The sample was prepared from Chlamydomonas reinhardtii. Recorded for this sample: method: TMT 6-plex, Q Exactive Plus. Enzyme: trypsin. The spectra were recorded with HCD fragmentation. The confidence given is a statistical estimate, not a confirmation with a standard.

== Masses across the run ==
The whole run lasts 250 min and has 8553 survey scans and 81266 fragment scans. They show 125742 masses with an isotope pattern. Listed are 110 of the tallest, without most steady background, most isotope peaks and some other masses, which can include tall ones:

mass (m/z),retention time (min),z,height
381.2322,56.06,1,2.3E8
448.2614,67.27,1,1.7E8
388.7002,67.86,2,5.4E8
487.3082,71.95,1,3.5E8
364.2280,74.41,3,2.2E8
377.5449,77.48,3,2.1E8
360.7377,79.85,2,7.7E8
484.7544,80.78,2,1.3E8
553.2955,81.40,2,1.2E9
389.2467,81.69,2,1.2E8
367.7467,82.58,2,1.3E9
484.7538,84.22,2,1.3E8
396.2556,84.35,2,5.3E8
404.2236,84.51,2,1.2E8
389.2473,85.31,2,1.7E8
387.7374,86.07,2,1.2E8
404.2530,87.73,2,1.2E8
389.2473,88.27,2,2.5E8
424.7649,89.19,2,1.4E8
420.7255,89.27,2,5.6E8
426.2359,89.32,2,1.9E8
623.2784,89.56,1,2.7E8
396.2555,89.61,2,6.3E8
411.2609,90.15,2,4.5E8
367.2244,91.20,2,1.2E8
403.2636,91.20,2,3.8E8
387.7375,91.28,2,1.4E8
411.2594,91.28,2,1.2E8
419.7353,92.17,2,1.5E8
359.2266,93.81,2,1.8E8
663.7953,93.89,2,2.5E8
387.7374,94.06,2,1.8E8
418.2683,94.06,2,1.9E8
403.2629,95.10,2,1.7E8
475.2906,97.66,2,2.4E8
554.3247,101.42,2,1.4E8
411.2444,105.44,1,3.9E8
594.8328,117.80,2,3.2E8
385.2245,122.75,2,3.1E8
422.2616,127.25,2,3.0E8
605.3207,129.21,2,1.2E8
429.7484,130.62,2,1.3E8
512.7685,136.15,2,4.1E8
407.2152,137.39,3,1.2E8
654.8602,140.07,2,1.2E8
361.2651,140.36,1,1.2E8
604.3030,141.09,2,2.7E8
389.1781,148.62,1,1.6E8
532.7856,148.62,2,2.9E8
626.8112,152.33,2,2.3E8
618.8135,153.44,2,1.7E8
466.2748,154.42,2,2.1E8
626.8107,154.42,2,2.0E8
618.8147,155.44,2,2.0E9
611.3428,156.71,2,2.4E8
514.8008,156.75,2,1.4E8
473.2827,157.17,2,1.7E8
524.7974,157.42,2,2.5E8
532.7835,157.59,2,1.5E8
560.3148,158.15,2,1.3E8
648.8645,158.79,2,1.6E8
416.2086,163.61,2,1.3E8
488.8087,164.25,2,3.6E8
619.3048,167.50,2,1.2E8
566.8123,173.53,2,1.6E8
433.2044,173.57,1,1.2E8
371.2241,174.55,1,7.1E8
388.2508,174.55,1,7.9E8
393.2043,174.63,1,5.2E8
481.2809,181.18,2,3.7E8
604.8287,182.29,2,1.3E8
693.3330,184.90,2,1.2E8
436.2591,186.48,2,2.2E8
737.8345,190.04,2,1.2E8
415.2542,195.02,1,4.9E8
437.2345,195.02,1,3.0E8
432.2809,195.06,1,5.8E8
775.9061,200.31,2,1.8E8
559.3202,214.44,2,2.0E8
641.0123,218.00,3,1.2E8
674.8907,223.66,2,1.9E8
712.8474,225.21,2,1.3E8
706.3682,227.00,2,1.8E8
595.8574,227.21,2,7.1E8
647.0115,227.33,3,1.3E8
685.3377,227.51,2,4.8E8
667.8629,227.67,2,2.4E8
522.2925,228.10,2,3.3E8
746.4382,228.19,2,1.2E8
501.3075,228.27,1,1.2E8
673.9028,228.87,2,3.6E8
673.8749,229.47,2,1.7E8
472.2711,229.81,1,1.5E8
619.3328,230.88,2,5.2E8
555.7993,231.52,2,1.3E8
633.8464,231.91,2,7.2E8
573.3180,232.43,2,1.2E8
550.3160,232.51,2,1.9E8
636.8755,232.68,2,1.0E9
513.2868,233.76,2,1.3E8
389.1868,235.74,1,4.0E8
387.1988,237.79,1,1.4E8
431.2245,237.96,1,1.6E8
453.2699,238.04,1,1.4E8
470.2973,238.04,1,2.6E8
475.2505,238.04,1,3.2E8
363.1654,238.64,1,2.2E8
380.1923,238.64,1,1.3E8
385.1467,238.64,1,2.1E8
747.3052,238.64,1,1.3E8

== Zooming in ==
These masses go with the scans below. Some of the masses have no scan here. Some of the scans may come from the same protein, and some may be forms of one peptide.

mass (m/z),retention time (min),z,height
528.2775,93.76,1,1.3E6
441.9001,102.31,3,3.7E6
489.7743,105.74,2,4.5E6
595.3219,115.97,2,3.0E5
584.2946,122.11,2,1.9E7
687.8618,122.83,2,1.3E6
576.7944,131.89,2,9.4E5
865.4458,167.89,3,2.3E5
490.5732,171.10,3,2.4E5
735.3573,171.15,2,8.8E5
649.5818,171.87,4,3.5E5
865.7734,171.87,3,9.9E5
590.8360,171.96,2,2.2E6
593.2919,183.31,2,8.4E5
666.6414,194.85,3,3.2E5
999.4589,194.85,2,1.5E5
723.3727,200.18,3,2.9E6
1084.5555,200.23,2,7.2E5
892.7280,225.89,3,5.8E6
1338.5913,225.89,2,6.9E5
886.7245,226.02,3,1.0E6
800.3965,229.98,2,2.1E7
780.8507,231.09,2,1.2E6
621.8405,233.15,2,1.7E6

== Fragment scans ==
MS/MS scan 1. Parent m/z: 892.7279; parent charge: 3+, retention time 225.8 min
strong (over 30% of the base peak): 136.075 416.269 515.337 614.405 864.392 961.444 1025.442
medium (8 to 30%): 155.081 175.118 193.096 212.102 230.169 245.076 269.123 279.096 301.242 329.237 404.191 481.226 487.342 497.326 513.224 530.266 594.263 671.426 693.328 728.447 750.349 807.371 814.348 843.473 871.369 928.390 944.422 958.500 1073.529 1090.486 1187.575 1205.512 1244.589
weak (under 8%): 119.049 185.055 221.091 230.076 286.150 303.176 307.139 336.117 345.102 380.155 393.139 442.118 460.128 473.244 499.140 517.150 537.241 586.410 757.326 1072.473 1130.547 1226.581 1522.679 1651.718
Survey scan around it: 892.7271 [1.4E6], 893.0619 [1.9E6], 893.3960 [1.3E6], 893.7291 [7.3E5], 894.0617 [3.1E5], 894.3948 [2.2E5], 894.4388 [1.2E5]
Interpreted peaks:
175.118,y1 +R
303.176,y2 +Q
537.241,y4 +SM(+15.99)
269.123,y4(2+)
594.263,y5 +G
757.326,y6 +Y
814.348,y7 +G
871.369,y8 +G
928.390,y9 +G
1025.442,y10 +P
513.224,y10(2+)
329.237,b1 +(+229.16)-V
416.269,b2 +S
515.337,b3 +V
614.405,b4 +V
671.426,b5 +G
728.447,b6 +G
843.473,b7 +D
958.500,b8 +D
1073.529,b9 +D
1130.547,b10 +G
1187.575,b11 +G
1244.589,b12 +G
1522.679,b14 +YD
1651.718,b15 +E
286.150,y2-NH3
473.244,y4-CH4SO
530.266,y5-CH4SO
693.328,y6-CH4SO
750.349,y7-CH4SO
807.371,y8-CH4SO
864.392,y9-CH4SO
961.444,y10-CH4SO
481.226,y10-CH4SO(2+)
1090.486,y11-CH4SO
1205.512,y12-CH4SO
497.326,b3-H2O
1226.581,b12-H2O
301.242,a1
487.342,a3
586.410,a4
155.081,internal PG
193.096,internal GY-CO
212.102,internal PGG
221.091,internal GY
230.076,internal GGD
245.076,internal DE
279.096,internal YD
336.117,internal GYD
345.102,internal GGDD
393.139,internal GGYD
136.075,immonium Y
230.169,whole tag
Match: (+229.16)-VSVVGGDDDGGGYDEPGGGYGSM(+15.99)QR (0.99)

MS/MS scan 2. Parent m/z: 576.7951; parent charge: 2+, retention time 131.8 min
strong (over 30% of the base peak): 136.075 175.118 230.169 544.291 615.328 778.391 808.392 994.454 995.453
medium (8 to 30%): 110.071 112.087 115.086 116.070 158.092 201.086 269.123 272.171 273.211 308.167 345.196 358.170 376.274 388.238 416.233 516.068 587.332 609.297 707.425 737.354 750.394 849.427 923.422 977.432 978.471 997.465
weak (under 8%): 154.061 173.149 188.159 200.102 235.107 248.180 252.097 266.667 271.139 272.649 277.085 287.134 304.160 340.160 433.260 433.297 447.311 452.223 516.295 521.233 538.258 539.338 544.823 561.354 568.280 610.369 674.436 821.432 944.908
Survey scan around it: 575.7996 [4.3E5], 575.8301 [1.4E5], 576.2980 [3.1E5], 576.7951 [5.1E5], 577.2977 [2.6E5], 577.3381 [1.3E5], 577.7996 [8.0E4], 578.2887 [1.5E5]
Interpreted peaks:
175.118,y1 +R
304.160,y2 +E
538.258,y4 +YA
609.297,y5 +A
737.354,y6 +Q
808.392,y7 +A
345.196,b1 +(+229.16)-D
416.233,b2 +A
544.291,b3 +Q
615.328,b4 +A
778.391,b5 +Y
849.427,b6 +A
978.471,b7 +E
158.092,y1-NH3
287.134,y2-NH3
358.170,y3-NH3
521.233,y4-NH3
388.238,a2
516.295,a3
587.332,a4
750.394,a5
821.432,a6
568.280,prec-NH3(2+)
200.102,internal AQ
201.086,internal AE
235.107,internal AY
271.139,internal AQA
112.087,immonium R-NH3
136.075,immonium Y
230.169,whole tag
Match: (+229.16)-DAQAYAER (0.99)

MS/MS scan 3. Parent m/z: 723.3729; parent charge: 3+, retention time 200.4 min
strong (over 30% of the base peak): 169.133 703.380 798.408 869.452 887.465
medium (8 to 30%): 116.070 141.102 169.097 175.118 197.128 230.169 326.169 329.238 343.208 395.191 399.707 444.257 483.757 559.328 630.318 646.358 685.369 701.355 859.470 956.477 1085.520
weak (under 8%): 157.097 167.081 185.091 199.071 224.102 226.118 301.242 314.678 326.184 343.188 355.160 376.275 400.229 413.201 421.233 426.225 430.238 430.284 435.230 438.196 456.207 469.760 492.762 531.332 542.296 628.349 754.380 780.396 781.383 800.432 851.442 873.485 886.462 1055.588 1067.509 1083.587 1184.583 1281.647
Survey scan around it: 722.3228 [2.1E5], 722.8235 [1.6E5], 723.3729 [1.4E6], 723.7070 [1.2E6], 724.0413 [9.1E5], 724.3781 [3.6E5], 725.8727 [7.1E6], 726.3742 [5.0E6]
Interpreted peaks:
175.118,y1 +R
343.208,y3 +PA
444.257,y4 +T
630.318,y6 +GE
701.355,y7 +A
798.408,y8 +P
399.707,y8(2+)
869.452,y9 +A
435.230,y9(2+)
956.477,y10 +S
1085.520,y11 +E
1184.583,y12 +V
1281.647,y13 +P
329.238,b1 +(+229.16)-V
430.284,b2 +T
559.328,b3 +E
646.358,b4 +S
703.380,b5 +G
800.432,b6 +P
887.465,b7 +S
1083.587,b9 +PV
326.184,y3-NH3
780.396,y8-H2O
781.383,y8-NH3
851.442,y9-H2O
426.225,y9-H2O(2+)
1067.509,y11-H2O
628.349,b4-H2O
685.369,b5-H2O
301.242,a1
531.332,a3
859.470,a7
1055.588,a9
141.102,internal AP-CO
157.097,internal PS-CO
167.081,internal PS-H2O
169.097,internal AP
169.133,internal PV-CO
185.091,internal PS
197.128,internal PV
226.118,internal PAG
326.169,internal PVE
355.160,internal PAGE
413.201,internal SPVE
456.207,internal PAGET
230.169,whole tag
Match: (+229.16)-VTESGPSPVESAPAGETPAR (0.99)

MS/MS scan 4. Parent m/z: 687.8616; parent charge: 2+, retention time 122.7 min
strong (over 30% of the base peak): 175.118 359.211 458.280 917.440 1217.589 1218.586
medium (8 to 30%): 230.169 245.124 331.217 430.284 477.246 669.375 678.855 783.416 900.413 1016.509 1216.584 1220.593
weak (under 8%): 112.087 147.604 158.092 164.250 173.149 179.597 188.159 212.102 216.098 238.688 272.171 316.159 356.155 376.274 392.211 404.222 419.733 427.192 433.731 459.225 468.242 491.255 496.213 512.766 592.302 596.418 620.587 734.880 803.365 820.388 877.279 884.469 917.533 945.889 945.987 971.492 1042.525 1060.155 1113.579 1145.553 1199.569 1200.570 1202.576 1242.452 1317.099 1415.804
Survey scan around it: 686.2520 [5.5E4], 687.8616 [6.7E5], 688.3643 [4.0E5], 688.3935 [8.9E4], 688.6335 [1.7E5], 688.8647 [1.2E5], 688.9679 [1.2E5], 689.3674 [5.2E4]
Interpreted peaks:
175.118,y1 +R
404.222,y4 +AAS
491.255,y5 +S
592.302,y6 +T
820.388,y8 +NN
917.440,y9 +P
459.225,y9(2+)
1016.509,y10 +V
359.211,b1 +(+229.16)-E
458.280,b2 +V
669.375,b4 +PN
783.416,b5 +N
884.469,b6 +T
971.492,b7 +S
1042.525,b8 +A
1113.579,b9 +A
158.092,y1-NH3
245.124,y2-NH3
316.159,y3-NH3
803.365,y8-NH3
900.413,y9-NH3
331.217,a1
430.284,a2
678.855,prec-H2O(2+)
212.102,internal PN
216.098,internal NT
427.192,internal PNNT
112.087,immonium R-NH3
230.169,whole tag
Match: (+229.16)-EVPNNTSAASR (0.99)

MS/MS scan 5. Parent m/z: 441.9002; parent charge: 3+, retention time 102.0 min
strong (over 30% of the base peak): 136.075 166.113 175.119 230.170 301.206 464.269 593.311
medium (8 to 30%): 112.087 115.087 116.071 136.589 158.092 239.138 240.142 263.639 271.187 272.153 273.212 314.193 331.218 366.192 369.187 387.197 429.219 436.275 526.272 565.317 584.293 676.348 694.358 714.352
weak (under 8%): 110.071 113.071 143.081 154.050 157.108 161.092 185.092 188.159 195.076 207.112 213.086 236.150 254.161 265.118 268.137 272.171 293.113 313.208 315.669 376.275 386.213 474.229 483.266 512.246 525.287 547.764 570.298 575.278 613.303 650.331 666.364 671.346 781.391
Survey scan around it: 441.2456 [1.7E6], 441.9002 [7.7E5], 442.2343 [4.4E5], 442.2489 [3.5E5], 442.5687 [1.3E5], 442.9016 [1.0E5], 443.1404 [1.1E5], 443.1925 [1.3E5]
Interpreted peaks:
175.119,y1 +R
331.218,y2 +R
166.113,y2(2+)
272.153,y4(2+) +PD
315.669,y5(2+) +S
366.192,y6(2+) +T
512.246,y8(2+) +YE
301.206,b1 +(+229.16)-A
464.269,b2 +Y
593.311,b3 +E
694.358,b4 +T
781.391,b5 +S
157.108,y1-H2O
158.092,y1-NH3
313.208,y2-H2O
314.193,y2-NH3
429.219,y3-NH3
525.287,y4-H2O
526.272,y4-NH3
263.639,y4-NH3(2+)
613.303,y5-NH3
714.352,y6-NH3
676.348,b4-H2O
273.212,a1
436.275,a2
565.317,a3
666.364,a4
185.092,internal SP
213.086,internal PD
265.118,internal YE-CO
293.113,internal YE
369.187,internal PDR
112.087,immonium R-NH3
136.075,immonium Y
230.170,whole tag
Match: (+229.16)-AYETSPDRR (0.99)

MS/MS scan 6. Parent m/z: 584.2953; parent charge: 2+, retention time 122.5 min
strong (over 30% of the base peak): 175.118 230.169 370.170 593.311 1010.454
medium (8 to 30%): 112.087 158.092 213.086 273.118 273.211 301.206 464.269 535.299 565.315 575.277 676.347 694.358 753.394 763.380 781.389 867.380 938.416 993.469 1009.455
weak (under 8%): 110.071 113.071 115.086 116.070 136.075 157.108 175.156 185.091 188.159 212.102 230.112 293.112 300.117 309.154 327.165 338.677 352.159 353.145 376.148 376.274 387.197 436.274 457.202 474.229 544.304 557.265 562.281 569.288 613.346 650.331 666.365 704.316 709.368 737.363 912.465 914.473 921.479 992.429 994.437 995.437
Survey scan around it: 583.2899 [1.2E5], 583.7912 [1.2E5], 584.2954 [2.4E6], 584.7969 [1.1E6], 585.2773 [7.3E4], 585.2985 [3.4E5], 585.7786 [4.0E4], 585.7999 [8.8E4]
Compared with scan 5, this peptide measures about 156.10 Da lighter. Shared peaks include scan 5's b1, b2, b3, b4, b5 and y1.
Interpreted peaks:
175.118,y1 +R
387.197,y3 +PD
474.229,y4 +S
575.277,y5 +T
704.316,y6 +E
867.380,y7 +Y
301.206,b1 +(+229.16)-A
464.269,b2 +Y
593.311,b3 +E
694.358,b4 +T
781.389,b5 +S
993.469,b7 +PD
157.108,y1-H2O
158.092,y1-NH3
273.118,y2-NH3
370.170,y3-NH3
457.202,y4-NH3
557.265,y5-H2O
676.347,b4-H2O
763.380,b5-H2O
273.211,a1
436.274,a2
565.315,a3
666.365,a4
753.394,a5
185.091,internal SP
213.086,internal PD
293.112,internal YE
300.117,internal SPD
112.087,immonium R-NH3
136.075,immonium Y
230.169,whole tag
Match: (+229.16)-AYETSPDR (0.99)

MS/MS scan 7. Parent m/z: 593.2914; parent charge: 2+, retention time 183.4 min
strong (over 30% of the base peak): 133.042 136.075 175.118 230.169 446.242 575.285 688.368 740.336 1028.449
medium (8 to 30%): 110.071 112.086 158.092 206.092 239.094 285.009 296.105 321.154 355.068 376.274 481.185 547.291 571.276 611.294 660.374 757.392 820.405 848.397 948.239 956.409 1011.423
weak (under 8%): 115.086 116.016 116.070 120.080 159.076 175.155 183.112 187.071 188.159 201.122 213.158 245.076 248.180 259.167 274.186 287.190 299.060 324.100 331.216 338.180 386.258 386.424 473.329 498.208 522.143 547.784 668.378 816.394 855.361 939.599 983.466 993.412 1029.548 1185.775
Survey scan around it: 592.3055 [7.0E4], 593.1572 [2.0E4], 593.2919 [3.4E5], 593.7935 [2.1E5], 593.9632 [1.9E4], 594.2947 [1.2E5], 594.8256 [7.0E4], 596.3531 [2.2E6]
Interpreted peaks:
175.118,y1 +R
338.180,y2 +Y
498.208,y3 +C(+57.02)
611.294,y4 +L
740.336,y5 +E
855.361,y6 +D
331.216,b1 +(+229.16)-T
446.242,b2 +D
575.285,b3 +E
688.368,b4 +L
848.397,b5 +C(+57.02)
158.092,y1-NH3
321.154,y2-NH3
481.185,y3-NH3
547.291,a3
660.374,a4
820.405,a5
245.076,internal DE
296.105,internal C(+57.02)Y-CO
324.100,internal C(+57.02)Y
112.086,immonium R-NH3
133.042,immonium C(cam)
136.075,immonium Y
230.169,whole tag
Match: (+229.16)-TDELC(+57.02)YR (0.99)

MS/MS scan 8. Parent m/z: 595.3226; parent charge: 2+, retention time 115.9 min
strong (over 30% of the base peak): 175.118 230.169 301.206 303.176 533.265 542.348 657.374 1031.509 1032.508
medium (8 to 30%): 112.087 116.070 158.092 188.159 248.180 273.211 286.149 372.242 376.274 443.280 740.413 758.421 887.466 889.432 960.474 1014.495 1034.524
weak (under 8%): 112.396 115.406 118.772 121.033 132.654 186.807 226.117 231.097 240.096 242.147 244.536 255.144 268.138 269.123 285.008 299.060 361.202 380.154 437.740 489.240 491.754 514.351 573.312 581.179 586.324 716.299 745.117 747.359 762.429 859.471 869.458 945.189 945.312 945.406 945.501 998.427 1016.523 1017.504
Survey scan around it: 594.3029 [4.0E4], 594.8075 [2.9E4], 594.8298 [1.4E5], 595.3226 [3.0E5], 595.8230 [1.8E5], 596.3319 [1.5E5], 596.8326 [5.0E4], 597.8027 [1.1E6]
Interpreted peaks:
175.118,y1 +R
303.176,y2 +Q
533.265,y4 +TE
747.359,y6 +VD
889.432,y8 +AA
301.206,b1 +(+229.16)-A
372.242,b2 +A
443.280,b3 +A
542.348,b4 +V
657.374,b5 +D
758.421,b6 +T
887.466,b7 +E
158.092,y1-NH3
286.149,y2-NH3
740.413,b6-H2O
869.458,b7-H2O
273.211,a1
514.351,a4
859.471,a7
231.097,internal TE
242.147,internal AAV
112.087,immonium R-NH3
230.169,whole tag
Match: (+229.16)-AAAVDTEQR (0.99)

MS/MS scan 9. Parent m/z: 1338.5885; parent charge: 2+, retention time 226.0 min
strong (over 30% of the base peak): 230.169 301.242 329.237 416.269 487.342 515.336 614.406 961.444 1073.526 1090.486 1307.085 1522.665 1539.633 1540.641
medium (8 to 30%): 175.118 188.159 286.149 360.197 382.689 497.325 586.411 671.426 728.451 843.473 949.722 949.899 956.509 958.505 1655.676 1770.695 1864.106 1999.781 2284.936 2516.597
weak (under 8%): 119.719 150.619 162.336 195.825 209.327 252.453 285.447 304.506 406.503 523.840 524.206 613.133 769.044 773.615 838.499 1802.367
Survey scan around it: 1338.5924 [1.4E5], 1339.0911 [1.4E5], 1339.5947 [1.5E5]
The same neutral mass as scan 1, at another charge and at about the same time. The peaks in common include scan 1's b4, b5, b6, b7, b8, b9, b14 and y1.
Interpreted peaks:
175.118,y1 +R
329.237,b1 +(+229.16)-V
416.269,b2 +S
515.336,b3 +V
614.406,b4 +V
671.426,b5 +G
728.451,b6 +G
843.473,b7 +D
958.505,b8 +D
1073.526,b9 +D
1522.665,b14
286.149,y2-NH3
961.444,y10-CH4SO
1090.486,y11-CH4SO
1539.633,y16-CH4SO
497.325,b3-H2O
301.242,a1
487.342,a3
586.411,a4
230.169,whole tag
1540.641,y16-CH4SO isotope
Match: (+229.16)-VSVVGGDDDGGGYDEPGGGYGSM(+15.99)QR (0.85)

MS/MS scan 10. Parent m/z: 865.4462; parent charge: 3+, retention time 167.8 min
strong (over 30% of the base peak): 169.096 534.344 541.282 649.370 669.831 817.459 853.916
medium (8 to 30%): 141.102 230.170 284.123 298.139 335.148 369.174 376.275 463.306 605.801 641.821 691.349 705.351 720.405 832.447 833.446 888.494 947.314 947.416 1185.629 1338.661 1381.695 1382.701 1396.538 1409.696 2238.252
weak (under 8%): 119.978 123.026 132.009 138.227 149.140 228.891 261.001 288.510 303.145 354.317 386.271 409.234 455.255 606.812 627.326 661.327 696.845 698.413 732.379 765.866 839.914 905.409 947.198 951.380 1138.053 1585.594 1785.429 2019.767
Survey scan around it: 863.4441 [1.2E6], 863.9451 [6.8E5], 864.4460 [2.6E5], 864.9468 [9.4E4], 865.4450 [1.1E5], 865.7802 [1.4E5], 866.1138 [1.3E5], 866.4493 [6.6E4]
Interpreted peaks:
376.275,y1 +K(+229.16)
463.306,y2 +S
534.344,y3 +A
649.370,y4 +D
720.405,y5 +A
817.459,y6 +P
409.234,y6(2+)
888.494,y7 +A
1185.629,y10 +PAE
386.271,b1 +(+229.16)-R
698.413,b4 +PSQ
455.255,b6(2+) +PN
541.282,b8(2+) +GD
605.801,b9(2+) +E
1338.661,b11 +AG
669.831,b11(2+)
1409.696,b12 +A
705.351,b12(2+)
853.916,b15(2+) +PAE
1381.695,a12
141.102,internal AP-CO
169.096,internal AP
284.123,internal PAD
298.139,internal PAE
369.174,internal APAE
230.170,whole tag
1382.701,a12 isotope
Match: (+229.16)-RPSQPNGDEAGAPAEAPADASK(+229.16) (0.99)

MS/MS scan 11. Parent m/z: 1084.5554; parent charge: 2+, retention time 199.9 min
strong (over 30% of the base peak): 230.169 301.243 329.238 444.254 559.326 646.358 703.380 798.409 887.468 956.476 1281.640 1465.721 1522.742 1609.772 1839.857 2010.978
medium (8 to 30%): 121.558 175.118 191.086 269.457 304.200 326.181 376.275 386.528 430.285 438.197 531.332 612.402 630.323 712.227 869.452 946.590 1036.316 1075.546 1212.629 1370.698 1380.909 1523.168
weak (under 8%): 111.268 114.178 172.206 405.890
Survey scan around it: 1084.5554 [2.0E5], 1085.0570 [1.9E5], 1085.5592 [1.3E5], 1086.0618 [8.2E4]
The same neutral mass as scan 3, in a different charge state and at about the same time. The peaks in common include scan 3's b7, y1, y4, y6, y8, y9, y10 and y13.
Interpreted peaks:
175.118,y1 +R
444.254,y4 +TPA
630.323,y6 +GE
798.409,y8 +PA
869.452,y9 +A
956.476,y10 +S
1281.640,y13 +PVE
1465.721,y15 +PS
1522.742,y16 +G
1609.772,y17 +S
1839.857,y19 +TE
329.238,b1 +(+229.16)-V
430.285,b2 +T
559.326,b3 +E
646.358,b4 +S
703.380,b5 +G
887.468,b7 +PS
1212.629,b10 +PVE
1370.698,b12 +SA
326.181,y3-NH3
301.243,a1
531.332,a3
1075.546,prec-H2O(2+)
230.169,whole tag
Match: (+229.16)-VTESGPSPVESAPAGETPAR (0.99)

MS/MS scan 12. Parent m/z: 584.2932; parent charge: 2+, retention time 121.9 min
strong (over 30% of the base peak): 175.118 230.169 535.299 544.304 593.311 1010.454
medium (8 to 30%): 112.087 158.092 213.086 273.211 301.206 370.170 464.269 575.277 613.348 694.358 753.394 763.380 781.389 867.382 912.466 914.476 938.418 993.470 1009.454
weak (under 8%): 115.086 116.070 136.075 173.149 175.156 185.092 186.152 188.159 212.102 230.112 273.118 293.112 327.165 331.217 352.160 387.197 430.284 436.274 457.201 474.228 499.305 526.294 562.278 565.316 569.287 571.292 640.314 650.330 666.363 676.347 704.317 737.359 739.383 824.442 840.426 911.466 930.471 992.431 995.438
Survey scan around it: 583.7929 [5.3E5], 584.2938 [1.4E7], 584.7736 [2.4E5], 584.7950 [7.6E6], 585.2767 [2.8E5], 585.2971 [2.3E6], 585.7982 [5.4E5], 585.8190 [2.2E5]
Same precursor as scan 6. The peaks in common include that scan's b5, b7, y1, y3, y4, y5, y6 and y7.
Interpreted peaks:
175.118,y1 +R
387.197,y3 +PD
474.228,y4 +S
575.277,y5 +T
704.317,y6 +E
867.382,y7 +Y
301.206,b1 +(+229.16)-A
464.269,b2 +Y
593.311,b3 +E
694.358,b4 +T
781.389,b5 +S
993.470,b7 +PD
158.092,y1-NH3
273.118,y2-NH3
370.170,y3-NH3
457.201,y4-NH3
676.347,b4-H2O
763.380,b5-H2O
273.211,a1
436.274,a2
565.316,a3
666.363,a4
753.394,a5
185.092,internal SP
213.086,internal PD
293.112,internal YE
112.087,immonium R-NH3
136.075,immonium Y
230.169,whole tag
Match: (+229.16)-AYETSPDR (0.99)

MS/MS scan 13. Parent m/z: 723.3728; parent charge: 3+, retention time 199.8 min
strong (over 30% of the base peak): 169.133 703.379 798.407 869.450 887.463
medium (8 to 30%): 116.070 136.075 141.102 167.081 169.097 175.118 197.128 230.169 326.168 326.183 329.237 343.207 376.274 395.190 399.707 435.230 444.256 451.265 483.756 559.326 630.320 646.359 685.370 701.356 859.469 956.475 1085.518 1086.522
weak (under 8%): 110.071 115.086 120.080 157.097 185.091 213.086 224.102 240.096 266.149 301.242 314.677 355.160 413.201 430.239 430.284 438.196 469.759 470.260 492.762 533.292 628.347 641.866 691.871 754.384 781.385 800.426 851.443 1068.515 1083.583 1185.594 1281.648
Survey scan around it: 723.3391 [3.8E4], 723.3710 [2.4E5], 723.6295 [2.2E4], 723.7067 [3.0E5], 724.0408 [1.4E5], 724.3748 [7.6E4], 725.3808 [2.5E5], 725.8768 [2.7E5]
The same precursor as scan 3. Shared peaks include that scan's y7, y8, y8(2+), y9, y9(2+), y10, y11 and y13.
Interpreted peaks:
175.118,y1 +R
343.207,y3 +PA
444.256,y4 +T
630.320,y6 +GE
701.356,y7 +A
798.407,y8 +P
399.707,y8(2+)
869.450,y9 +A
435.230,y9(2+)
956.475,y10 +S
1085.518,y11 +E
1281.648,y13 +PV
329.237,b1 +(+229.16)-V
430.284,b2 +T
559.326,b3 +E
646.359,b4 +S
703.379,b5 +G
800.426,b6 +P
887.463,b7 +S
1083.583,b9 +PV
326.183,y3-NH3
781.385,y8-NH3
628.347,b4-H2O
685.370,b5-H2O
301.242,a1
859.469,a7
141.102,internal AP-CO
157.097,internal PS-CO
167.081,internal PS-H2O
169.097,internal AP
169.133,internal PV-CO
185.091,internal PS
197.128,internal PV
326.168,internal PVE
355.160,internal PAGE
413.201,internal SPVE
230.169,whole tag
1086.522,y11 isotope
Match: (+229.16)-VTESGPSPVESAPAGETPAR (0.99)

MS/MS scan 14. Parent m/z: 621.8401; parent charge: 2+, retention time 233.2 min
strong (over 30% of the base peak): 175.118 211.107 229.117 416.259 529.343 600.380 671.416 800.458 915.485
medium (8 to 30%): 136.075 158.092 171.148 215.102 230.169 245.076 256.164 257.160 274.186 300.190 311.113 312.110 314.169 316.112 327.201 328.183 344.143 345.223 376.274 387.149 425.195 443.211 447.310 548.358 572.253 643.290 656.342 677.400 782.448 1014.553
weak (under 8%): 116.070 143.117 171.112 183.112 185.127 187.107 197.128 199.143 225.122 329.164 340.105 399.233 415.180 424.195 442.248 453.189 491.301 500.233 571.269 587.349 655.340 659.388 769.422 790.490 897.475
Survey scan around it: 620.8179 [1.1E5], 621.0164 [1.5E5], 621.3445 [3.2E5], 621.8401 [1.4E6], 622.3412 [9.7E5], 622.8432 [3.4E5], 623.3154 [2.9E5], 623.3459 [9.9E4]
Interpreted peaks:
175.118,y1 +R
274.186,y2 +V
345.223,y3 +A
416.259,y4 +A
529.343,y5 +L
600.380,y6 +A
671.416,y7 +A
800.458,y8 +E
915.485,y9 +D
1014.553,y10 +V
229.117,b2 +(+42.01)-SV
328.183,b3 +V
443.211,b4 +D
572.253,b5 +E
643.290,b6 +A
158.092,y1-NH3
257.160,y2-NH3
399.233,y4-NH3
782.448,y8-H2O
897.475,y9-H2O
211.107,b2-H2O
300.190,a3
143.117,internal AV-CO
171.112,internal AV
171.148,internal VV-CO
185.127,internal AL
187.107,internal VD-CO
199.143,internal VV
215.102,internal VD
245.076,internal DE
256.164,internal AAL
314.169,internal VVD
316.112,internal DEA
327.201,internal AALA
344.143,internal VDE
387.149,internal DEAA
415.180,internal VDEA
Match: (+42.01)-SVVDEAALAAVR (0.99)

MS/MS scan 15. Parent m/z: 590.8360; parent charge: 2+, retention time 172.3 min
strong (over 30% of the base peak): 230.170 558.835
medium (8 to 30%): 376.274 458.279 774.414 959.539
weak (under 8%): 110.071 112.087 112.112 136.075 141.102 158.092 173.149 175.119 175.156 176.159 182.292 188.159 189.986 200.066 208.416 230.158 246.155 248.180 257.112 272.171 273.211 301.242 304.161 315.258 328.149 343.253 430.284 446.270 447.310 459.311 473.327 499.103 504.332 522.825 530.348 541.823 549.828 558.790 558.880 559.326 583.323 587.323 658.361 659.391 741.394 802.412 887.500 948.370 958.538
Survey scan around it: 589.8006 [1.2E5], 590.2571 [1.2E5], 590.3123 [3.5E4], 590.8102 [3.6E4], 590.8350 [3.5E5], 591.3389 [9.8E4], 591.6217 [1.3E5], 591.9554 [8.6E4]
Interpreted peaks: no ion series assigned
Match: unidentified

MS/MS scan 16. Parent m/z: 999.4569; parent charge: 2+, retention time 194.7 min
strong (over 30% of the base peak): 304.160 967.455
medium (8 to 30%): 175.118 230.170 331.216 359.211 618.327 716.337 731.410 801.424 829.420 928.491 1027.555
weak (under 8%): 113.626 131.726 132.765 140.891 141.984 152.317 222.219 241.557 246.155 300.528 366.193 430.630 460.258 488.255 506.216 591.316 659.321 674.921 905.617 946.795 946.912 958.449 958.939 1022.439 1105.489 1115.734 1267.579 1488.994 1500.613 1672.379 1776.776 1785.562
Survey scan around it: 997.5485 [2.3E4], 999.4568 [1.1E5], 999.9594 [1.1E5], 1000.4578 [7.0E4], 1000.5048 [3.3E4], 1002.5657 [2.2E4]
Interpreted peaks:
175.118,y1 +R
304.160,y2 +E
506.216,y4 +SD
359.211,b1 +(+229.16)-E
488.255,b2 +E
659.321,b4 +NG
716.337,b5 +G
829.420,b6 +L
928.491,b7 +V
1027.555,b8 +V
1105.489,y10-CH4SO
331.216,a1
460.258,a2
801.424,a6
967.455,prec-CH4SO(2+)
230.170,whole tag
Match: (+229.16)-EENGGLVVM(+15.99)ASC(+57.02)SDER (0.95)

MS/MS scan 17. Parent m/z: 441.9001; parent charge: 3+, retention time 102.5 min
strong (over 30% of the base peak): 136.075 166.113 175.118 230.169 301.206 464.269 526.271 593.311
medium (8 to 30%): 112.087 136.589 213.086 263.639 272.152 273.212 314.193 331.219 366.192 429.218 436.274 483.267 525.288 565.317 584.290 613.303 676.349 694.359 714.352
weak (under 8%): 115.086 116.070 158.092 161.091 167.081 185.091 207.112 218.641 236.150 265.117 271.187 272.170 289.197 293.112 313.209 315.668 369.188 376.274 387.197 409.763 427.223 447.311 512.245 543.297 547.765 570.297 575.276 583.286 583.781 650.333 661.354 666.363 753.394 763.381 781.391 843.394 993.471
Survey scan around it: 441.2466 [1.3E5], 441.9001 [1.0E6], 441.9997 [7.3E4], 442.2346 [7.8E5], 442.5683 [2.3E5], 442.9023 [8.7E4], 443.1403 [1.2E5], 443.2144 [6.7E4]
The same precursor as scan 5. Recurring here: scan 5's b5, y1, y2, y2(2+), y4(2+), y5(2+), y6(2+) and y8(2+).
Interpreted peaks:
175.118,y1 +R
331.219,y2 +R
166.113,y2(2+)
543.297,y4 +PD
272.152,y4(2+)
315.668,y5(2+) +S
366.192,y6(2+) +T
512.245,y8(2+) +YE
301.206,b1 +(+229.16)-A
464.269,b2 +Y
593.311,b3 +E
694.359,b4 +T
781.391,b5 +S
993.471,b7 +PD
158.092,y1-NH3
313.209,y2-H2O
314.193,y2-NH3
429.218,y3-NH3
525.288,y4-H2O
526.271,y4-NH3
263.639,y4-NH3(2+)
613.303,y5-NH3
714.352,y6-NH3
843.394,y7-NH3
676.349,b4-H2O
763.381,b5-H2O
273.212,a1
436.274,a2
565.317,a3
666.363,a4
753.394,a5
167.081,internal SP-H2O
185.091,internal SP
213.086,internal PD
265.117,internal YE-CO
293.112,internal YE
369.188,internal PDR
112.087,immonium R-NH3
136.075,immonium Y
230.169,whole tag
Match: (+229.16)-AYETSPDRR (0.99)

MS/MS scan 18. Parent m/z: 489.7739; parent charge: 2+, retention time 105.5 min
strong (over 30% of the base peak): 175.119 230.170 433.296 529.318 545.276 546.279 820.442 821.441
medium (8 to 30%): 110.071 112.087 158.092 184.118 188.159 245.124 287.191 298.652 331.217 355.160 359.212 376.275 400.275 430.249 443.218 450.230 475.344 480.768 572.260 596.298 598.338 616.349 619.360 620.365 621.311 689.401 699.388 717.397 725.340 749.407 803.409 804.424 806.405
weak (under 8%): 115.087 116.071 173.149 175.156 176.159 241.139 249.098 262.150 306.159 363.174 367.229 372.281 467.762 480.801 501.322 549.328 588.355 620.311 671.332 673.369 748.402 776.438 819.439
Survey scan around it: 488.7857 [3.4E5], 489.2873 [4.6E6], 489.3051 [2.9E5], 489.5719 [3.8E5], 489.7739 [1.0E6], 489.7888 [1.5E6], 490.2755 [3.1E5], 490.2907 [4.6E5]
Interpreted peaks:
175.119,y1 +R
262.150,y2 +S
450.230,y4 +ST
287.191,b1 +(+229.16)-G
400.275,b2 +L
529.318,b3 +E
616.349,b4 +S
717.397,b5 +T
804.424,b6 +S
158.092,y1-NH3
245.124,y2-NH3
598.338,b4-H2O
699.388,b5-H2O
372.281,a2
501.322,a3
588.355,a4
689.401,a5
776.438,a6
480.768,prec-H2O(2+)
112.087,immonium R-NH3
230.170,whole tag
Match: (+229.16)-GLESTSR (0.85)
Another precursor seems to contribute: (+229.16)-HGGDEAVEHMR, 3+, precursor 489.57. Ions: y2 306.159, y3 443.218, y4 572.260, b4 596.298, y5 671.332, b5 725.340

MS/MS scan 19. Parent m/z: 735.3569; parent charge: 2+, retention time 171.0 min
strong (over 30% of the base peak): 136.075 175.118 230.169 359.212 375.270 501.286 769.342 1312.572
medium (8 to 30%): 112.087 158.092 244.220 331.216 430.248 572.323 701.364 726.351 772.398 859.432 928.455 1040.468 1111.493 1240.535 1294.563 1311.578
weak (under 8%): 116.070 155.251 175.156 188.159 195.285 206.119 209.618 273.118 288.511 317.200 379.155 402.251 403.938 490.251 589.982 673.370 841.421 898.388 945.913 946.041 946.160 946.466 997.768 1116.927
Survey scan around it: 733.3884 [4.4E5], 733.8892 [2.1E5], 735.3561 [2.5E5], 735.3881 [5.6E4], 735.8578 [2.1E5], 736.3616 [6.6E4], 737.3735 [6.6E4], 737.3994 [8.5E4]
Interpreted peaks:
175.118,y1 +R
769.342,y7
898.388,y8 +E
1040.468,y10 +AA
1111.493,y11 +A
359.212,b1 +(+229.16)-E
430.248,b2 +A
501.286,b3 +A
572.323,b4 +A
701.364,b5 +E
772.398,b6 +A
859.432,b7 +S
946.466,b8 +S
158.092,y1-NH3
273.118,y2-NH3
841.421,b7-H2O
928.455,b8-H2O
331.216,a1
402.251,a2
673.370,a5
726.351,prec-H2O(2+)
112.087,immonium R-NH3
136.075,immonium Y
230.169,whole tag
Match: (+229.16)-EAAAEASSYADR (0.99)

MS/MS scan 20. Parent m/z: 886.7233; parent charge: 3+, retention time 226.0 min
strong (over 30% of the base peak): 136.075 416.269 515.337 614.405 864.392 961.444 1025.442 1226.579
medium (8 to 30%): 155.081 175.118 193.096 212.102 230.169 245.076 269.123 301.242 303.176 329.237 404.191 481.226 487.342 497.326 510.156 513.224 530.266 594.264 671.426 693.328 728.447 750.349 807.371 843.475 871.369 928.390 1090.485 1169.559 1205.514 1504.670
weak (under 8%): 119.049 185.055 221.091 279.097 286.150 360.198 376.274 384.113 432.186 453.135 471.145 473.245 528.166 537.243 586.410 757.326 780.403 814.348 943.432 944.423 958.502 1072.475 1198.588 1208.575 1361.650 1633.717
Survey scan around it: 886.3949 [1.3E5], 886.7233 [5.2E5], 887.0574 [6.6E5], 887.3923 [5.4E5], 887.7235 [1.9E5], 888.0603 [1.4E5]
Against scan 1, the neutral mass is about 18.01 Da lighter. The peaks in common include that scan's y4(2+), y5, y6, y7, y8, y9, y10 and y10(2+). Shifted by that mass: that scan's b11 to 1169.559, b12 to 1226.579, b14 to 1504.670, b15 to 1633.717.
Interpreted peaks:
175.118,y1 +R
303.176,y2 +Q
537.243,y4 +SM(+15.99)
269.123,y4(2+)
594.264,y5 +G
757.326,y6 +Y
814.348,y7 +G
871.369,y8 +G
928.390,y9 +G
1025.442,y10 +P
513.224,y10(2+)
329.237,b1 +(+229.16)-V
416.269,b2 +S
515.337,b3 +V
614.405,b4 +V
671.426,b5 +G
728.447,b6 +G
843.475,b7 +D
958.502,b8 +D
1169.559,b11 +D(-18.01)GG
1226.579,b12 +G
1504.670,b14 +YD
1633.717,b15 +E
286.150,y2-NH3
473.245,y4-CH4SO
530.266,y5-CH4SO
693.328,y6-CH4SO
750.349,y7-CH4SO
807.371,y8-CH4SO
864.392,y9-CH4SO
961.444,y10-CH4SO
481.226,y10-CH4SO(2+)
1090.485,y11-CH4SO
1205.514,y12-CH4SO
497.326,b3-H2O
1208.575,b12-H2O
301.242,a1
487.342,a3
586.410,a4
1198.588,a12
155.081,internal PG
193.096,internal GY-CO
212.102,internal PGG
221.091,internal GY
245.076,internal DE
279.097,internal YD
432.186,internal PGGGY
136.075,immonium Y
230.169,whole tag
Match: (+229.16)-VSVVGGDDD(-18.01)GGGYDEPGGGYGSM(+15.99)QR (0.80)

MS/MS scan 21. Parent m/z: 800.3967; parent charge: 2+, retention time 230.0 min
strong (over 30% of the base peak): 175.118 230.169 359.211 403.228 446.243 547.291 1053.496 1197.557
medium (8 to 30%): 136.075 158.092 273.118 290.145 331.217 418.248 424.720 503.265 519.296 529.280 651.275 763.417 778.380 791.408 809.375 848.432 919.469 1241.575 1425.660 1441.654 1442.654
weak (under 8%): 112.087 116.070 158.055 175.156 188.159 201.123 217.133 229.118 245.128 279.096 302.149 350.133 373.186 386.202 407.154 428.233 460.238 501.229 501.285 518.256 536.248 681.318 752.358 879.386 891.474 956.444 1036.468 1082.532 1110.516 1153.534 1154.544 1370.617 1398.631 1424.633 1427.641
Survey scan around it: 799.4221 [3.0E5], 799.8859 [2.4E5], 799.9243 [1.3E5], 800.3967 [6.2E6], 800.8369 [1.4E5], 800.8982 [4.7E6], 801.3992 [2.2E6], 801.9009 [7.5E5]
Interpreted peaks:
175.118,y1 +R
290.145,y2 +D
403.228,y3 +I
518.256,y4 +D
681.318,y5 +Y
752.358,y6 +A
809.375,y7 +G
956.444,y8 +F
1053.496,y9 +P
1154.544,y10 +T
1241.575,y11 +S
359.211,b1 +(+229.16)-E
446.243,b2 +S
547.291,b3 +T
791.408,b5 +PF
848.432,b6 +G
919.469,b7 +A
1082.532,b8 +Y
1197.557,b9 +D
1425.660,b11 +ID
158.092,y1-NH3
273.118,y2-NH3
386.202,y3-NH3
501.229,y4-NH3
1036.468,y9-NH3
428.233,b2-H2O
529.280,b3-H2O
331.217,a1
418.248,a2
519.296,a3
763.417,a5
891.474,a7
201.123,internal DI-CO
217.133,internal PF-CO
229.118,internal DI
245.128,internal PF
279.096,internal YD
302.149,internal PFG
350.133,internal AYD
373.186,internal PFGA
407.154,internal GAYD
536.248,internal PFGAY
651.275,internal PFGAYD
112.087,immonium R-NH3
136.075,immonium Y
230.169,whole tag
Match: (+229.16)-ESTPFGAYDIDR (0.99)

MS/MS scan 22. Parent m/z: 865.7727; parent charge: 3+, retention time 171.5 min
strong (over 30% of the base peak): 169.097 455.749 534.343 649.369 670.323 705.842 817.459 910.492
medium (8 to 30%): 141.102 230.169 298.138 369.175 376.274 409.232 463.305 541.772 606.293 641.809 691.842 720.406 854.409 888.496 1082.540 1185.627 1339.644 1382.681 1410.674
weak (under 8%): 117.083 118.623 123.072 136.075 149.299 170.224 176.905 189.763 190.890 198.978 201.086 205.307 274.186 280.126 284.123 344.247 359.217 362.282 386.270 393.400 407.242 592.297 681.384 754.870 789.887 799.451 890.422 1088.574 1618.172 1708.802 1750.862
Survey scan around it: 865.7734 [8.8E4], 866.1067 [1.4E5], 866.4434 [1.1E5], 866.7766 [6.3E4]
Compared with scan 10, this peptide measures about 0.98 Da heavier. The peaks in common include that scan's y2, y3, y4, y5, y6, y6(2+), y7 and y10. Shifted by that mass, divided by the ion's charge: that scan's b6(2+) to 455.749, b8(2+) to 541.772, b9(2+) to 606.293, b11 to 1339.644, b11(2+) to 670.323.
Interpreted peaks:
376.274,y1 +K(+229.16)
463.305,y2 +S
534.343,y3 +A
649.369,y4 +D
720.406,y5 +A
817.459,y6 +P
409.232,y6(2+)
888.496,y7 +A
1088.574,y9 +AE
1185.627,y10 +P
386.270,b1 +(+229.16)-R
910.492,b6
455.749,b6(2+)
1082.540,b8 +GD
541.772,b8(2+)
606.293,b9(2+) +E
641.809,b10(2+) +A
1339.644,b11 +G
670.323,b11(2+)
1410.674,b12 +A
705.842,b12(2+)
789.887,b14(2+) +PA
854.409,b15(2+) +E
799.451,y6-H2O
681.384,b4-NH3
1382.681,a12
141.102,internal AP-CO
169.097,internal AP
201.086,internal EA
280.126,internal PAE-H2O
284.123,internal PAD
298.138,internal PAE
369.175,internal APAE
230.169,whole tag
Match: (+229.16)-RPSQPN(+0.98)GDEAGAPAEAPADASK(+229.16) (0.95)

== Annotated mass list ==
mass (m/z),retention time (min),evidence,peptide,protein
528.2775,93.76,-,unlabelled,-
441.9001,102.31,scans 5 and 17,(+229.16)-AYETSPDRR,Uncharacterized protein (A8JGP1)
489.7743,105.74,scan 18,(+229.16)-GLESTSR,Uncharacterized protein (A8JGP1)
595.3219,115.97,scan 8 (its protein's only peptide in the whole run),(+229.16)-AAAVDTEQR,Uncharacterized protein (A0A2K3DLF6) (rests on one peptide)
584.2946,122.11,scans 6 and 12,(+229.16)-AYETSPDR,Uncharacterized protein (A8JGP1)
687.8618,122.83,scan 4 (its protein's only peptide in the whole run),(+229.16)-EVPNNTSAASR,Uncharacterized protein (A8J8I4) (rests on one peptide)
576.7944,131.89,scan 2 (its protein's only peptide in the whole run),(+229.16)-DAQAYAER,Protein kinase domain-containing protein (A0A2K3CQ32) (rests on one peptide)
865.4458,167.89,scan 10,(+229.16)-RPSQPNGDEAGAPAEAPADASK(+229.16),Uncharacterized protein (A0A2K3D2E8)
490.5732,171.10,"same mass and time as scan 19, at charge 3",(+229.16)-EAAAEASSYADR,Uncharacterized protein (A0A2K3D2E8)
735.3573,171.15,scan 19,(+229.16)-EAAAEASSYADR,Uncharacterized protein (A0A2K3D2E8)
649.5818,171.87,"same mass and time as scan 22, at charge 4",(+229.16)-RPSQPN(+0.98)GDEAGAPAEAPADASK(+229.16),Uncharacterized protein (A0A2K3D2E8)
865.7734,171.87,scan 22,(+229.16)-RPSQPN(+0.98)GDEAGAPAEAPADASK(+229.16),Uncharacterized protein (A0A2K3D2E8)
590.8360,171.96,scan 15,unlabelled,-
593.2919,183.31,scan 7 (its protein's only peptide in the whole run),(+229.16)-TDELC(+57.02)YR,Pherophorin domain-containing protein (A0A2K3DFJ2) (rests on one peptide)
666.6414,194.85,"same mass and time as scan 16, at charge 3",(+229.16)-EENGGLVVM(+15.99)ASC(+57.02)SDER,IFT25
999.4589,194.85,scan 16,(+229.16)-EENGGLVVM(+15.99)ASC(+57.02)SDER,IFT25
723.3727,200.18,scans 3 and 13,(+229.16)-VTESGPSPVESAPAGETPAR,Uncharacterized protein (A0A2K3D2E8)
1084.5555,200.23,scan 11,(+229.16)-VTESGPSPVESAPAGETPAR,Uncharacterized protein (A0A2K3D2E8)
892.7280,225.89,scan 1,(+229.16)-VSVVGGDDDGGGYDEPGGGYGSM(+15.99)QR,IFT25
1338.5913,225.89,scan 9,(+229.16)-VSVVGGDDDGGGYDEPGGGYGSM(+15.99)QR,IFT25
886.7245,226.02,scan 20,(+229.16)-VSVVGGDDD(-18.01)GGGYDEPGGGYGSM(+15.99)QR (uncertain),"IFT25, if the peptide is right"
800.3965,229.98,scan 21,(+229.16)-ESTPFGAYDIDR,Uncharacterized protein (A8JGP1)
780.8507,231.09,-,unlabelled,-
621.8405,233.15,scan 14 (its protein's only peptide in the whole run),(+42.01)-SVVDEAALAAVR,Ubiquitin carboxyl-terminal hydrolase (A0A2K3E0J5) (rests on one peptide)

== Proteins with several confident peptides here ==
- Scans 1, 9 and 16: 2 peptides of Intraflagellar transport protein 25 (IFT25, B8LIX8). These scans cover residues 7-22 and 129-153 of its 189 residues. Scan 20 may belong here too.
- Scans 3, 10, 11, 13, 19 and 22: 3 peptides of Uncharacterized protein (CHLRE_12g486208v5, A0A2K3D2E8). These scans cover residues 115-134, 139-150 and 172-193 of its 373 residues.
- Scans 5, 6, 12, 17, 18 and 21: 4 peptides of Uncharacterized protein (CHLRE_12g496100v5, A8JGP1). These scans cover residues 49-60, 65-71 and 271-279 of its 281 residues.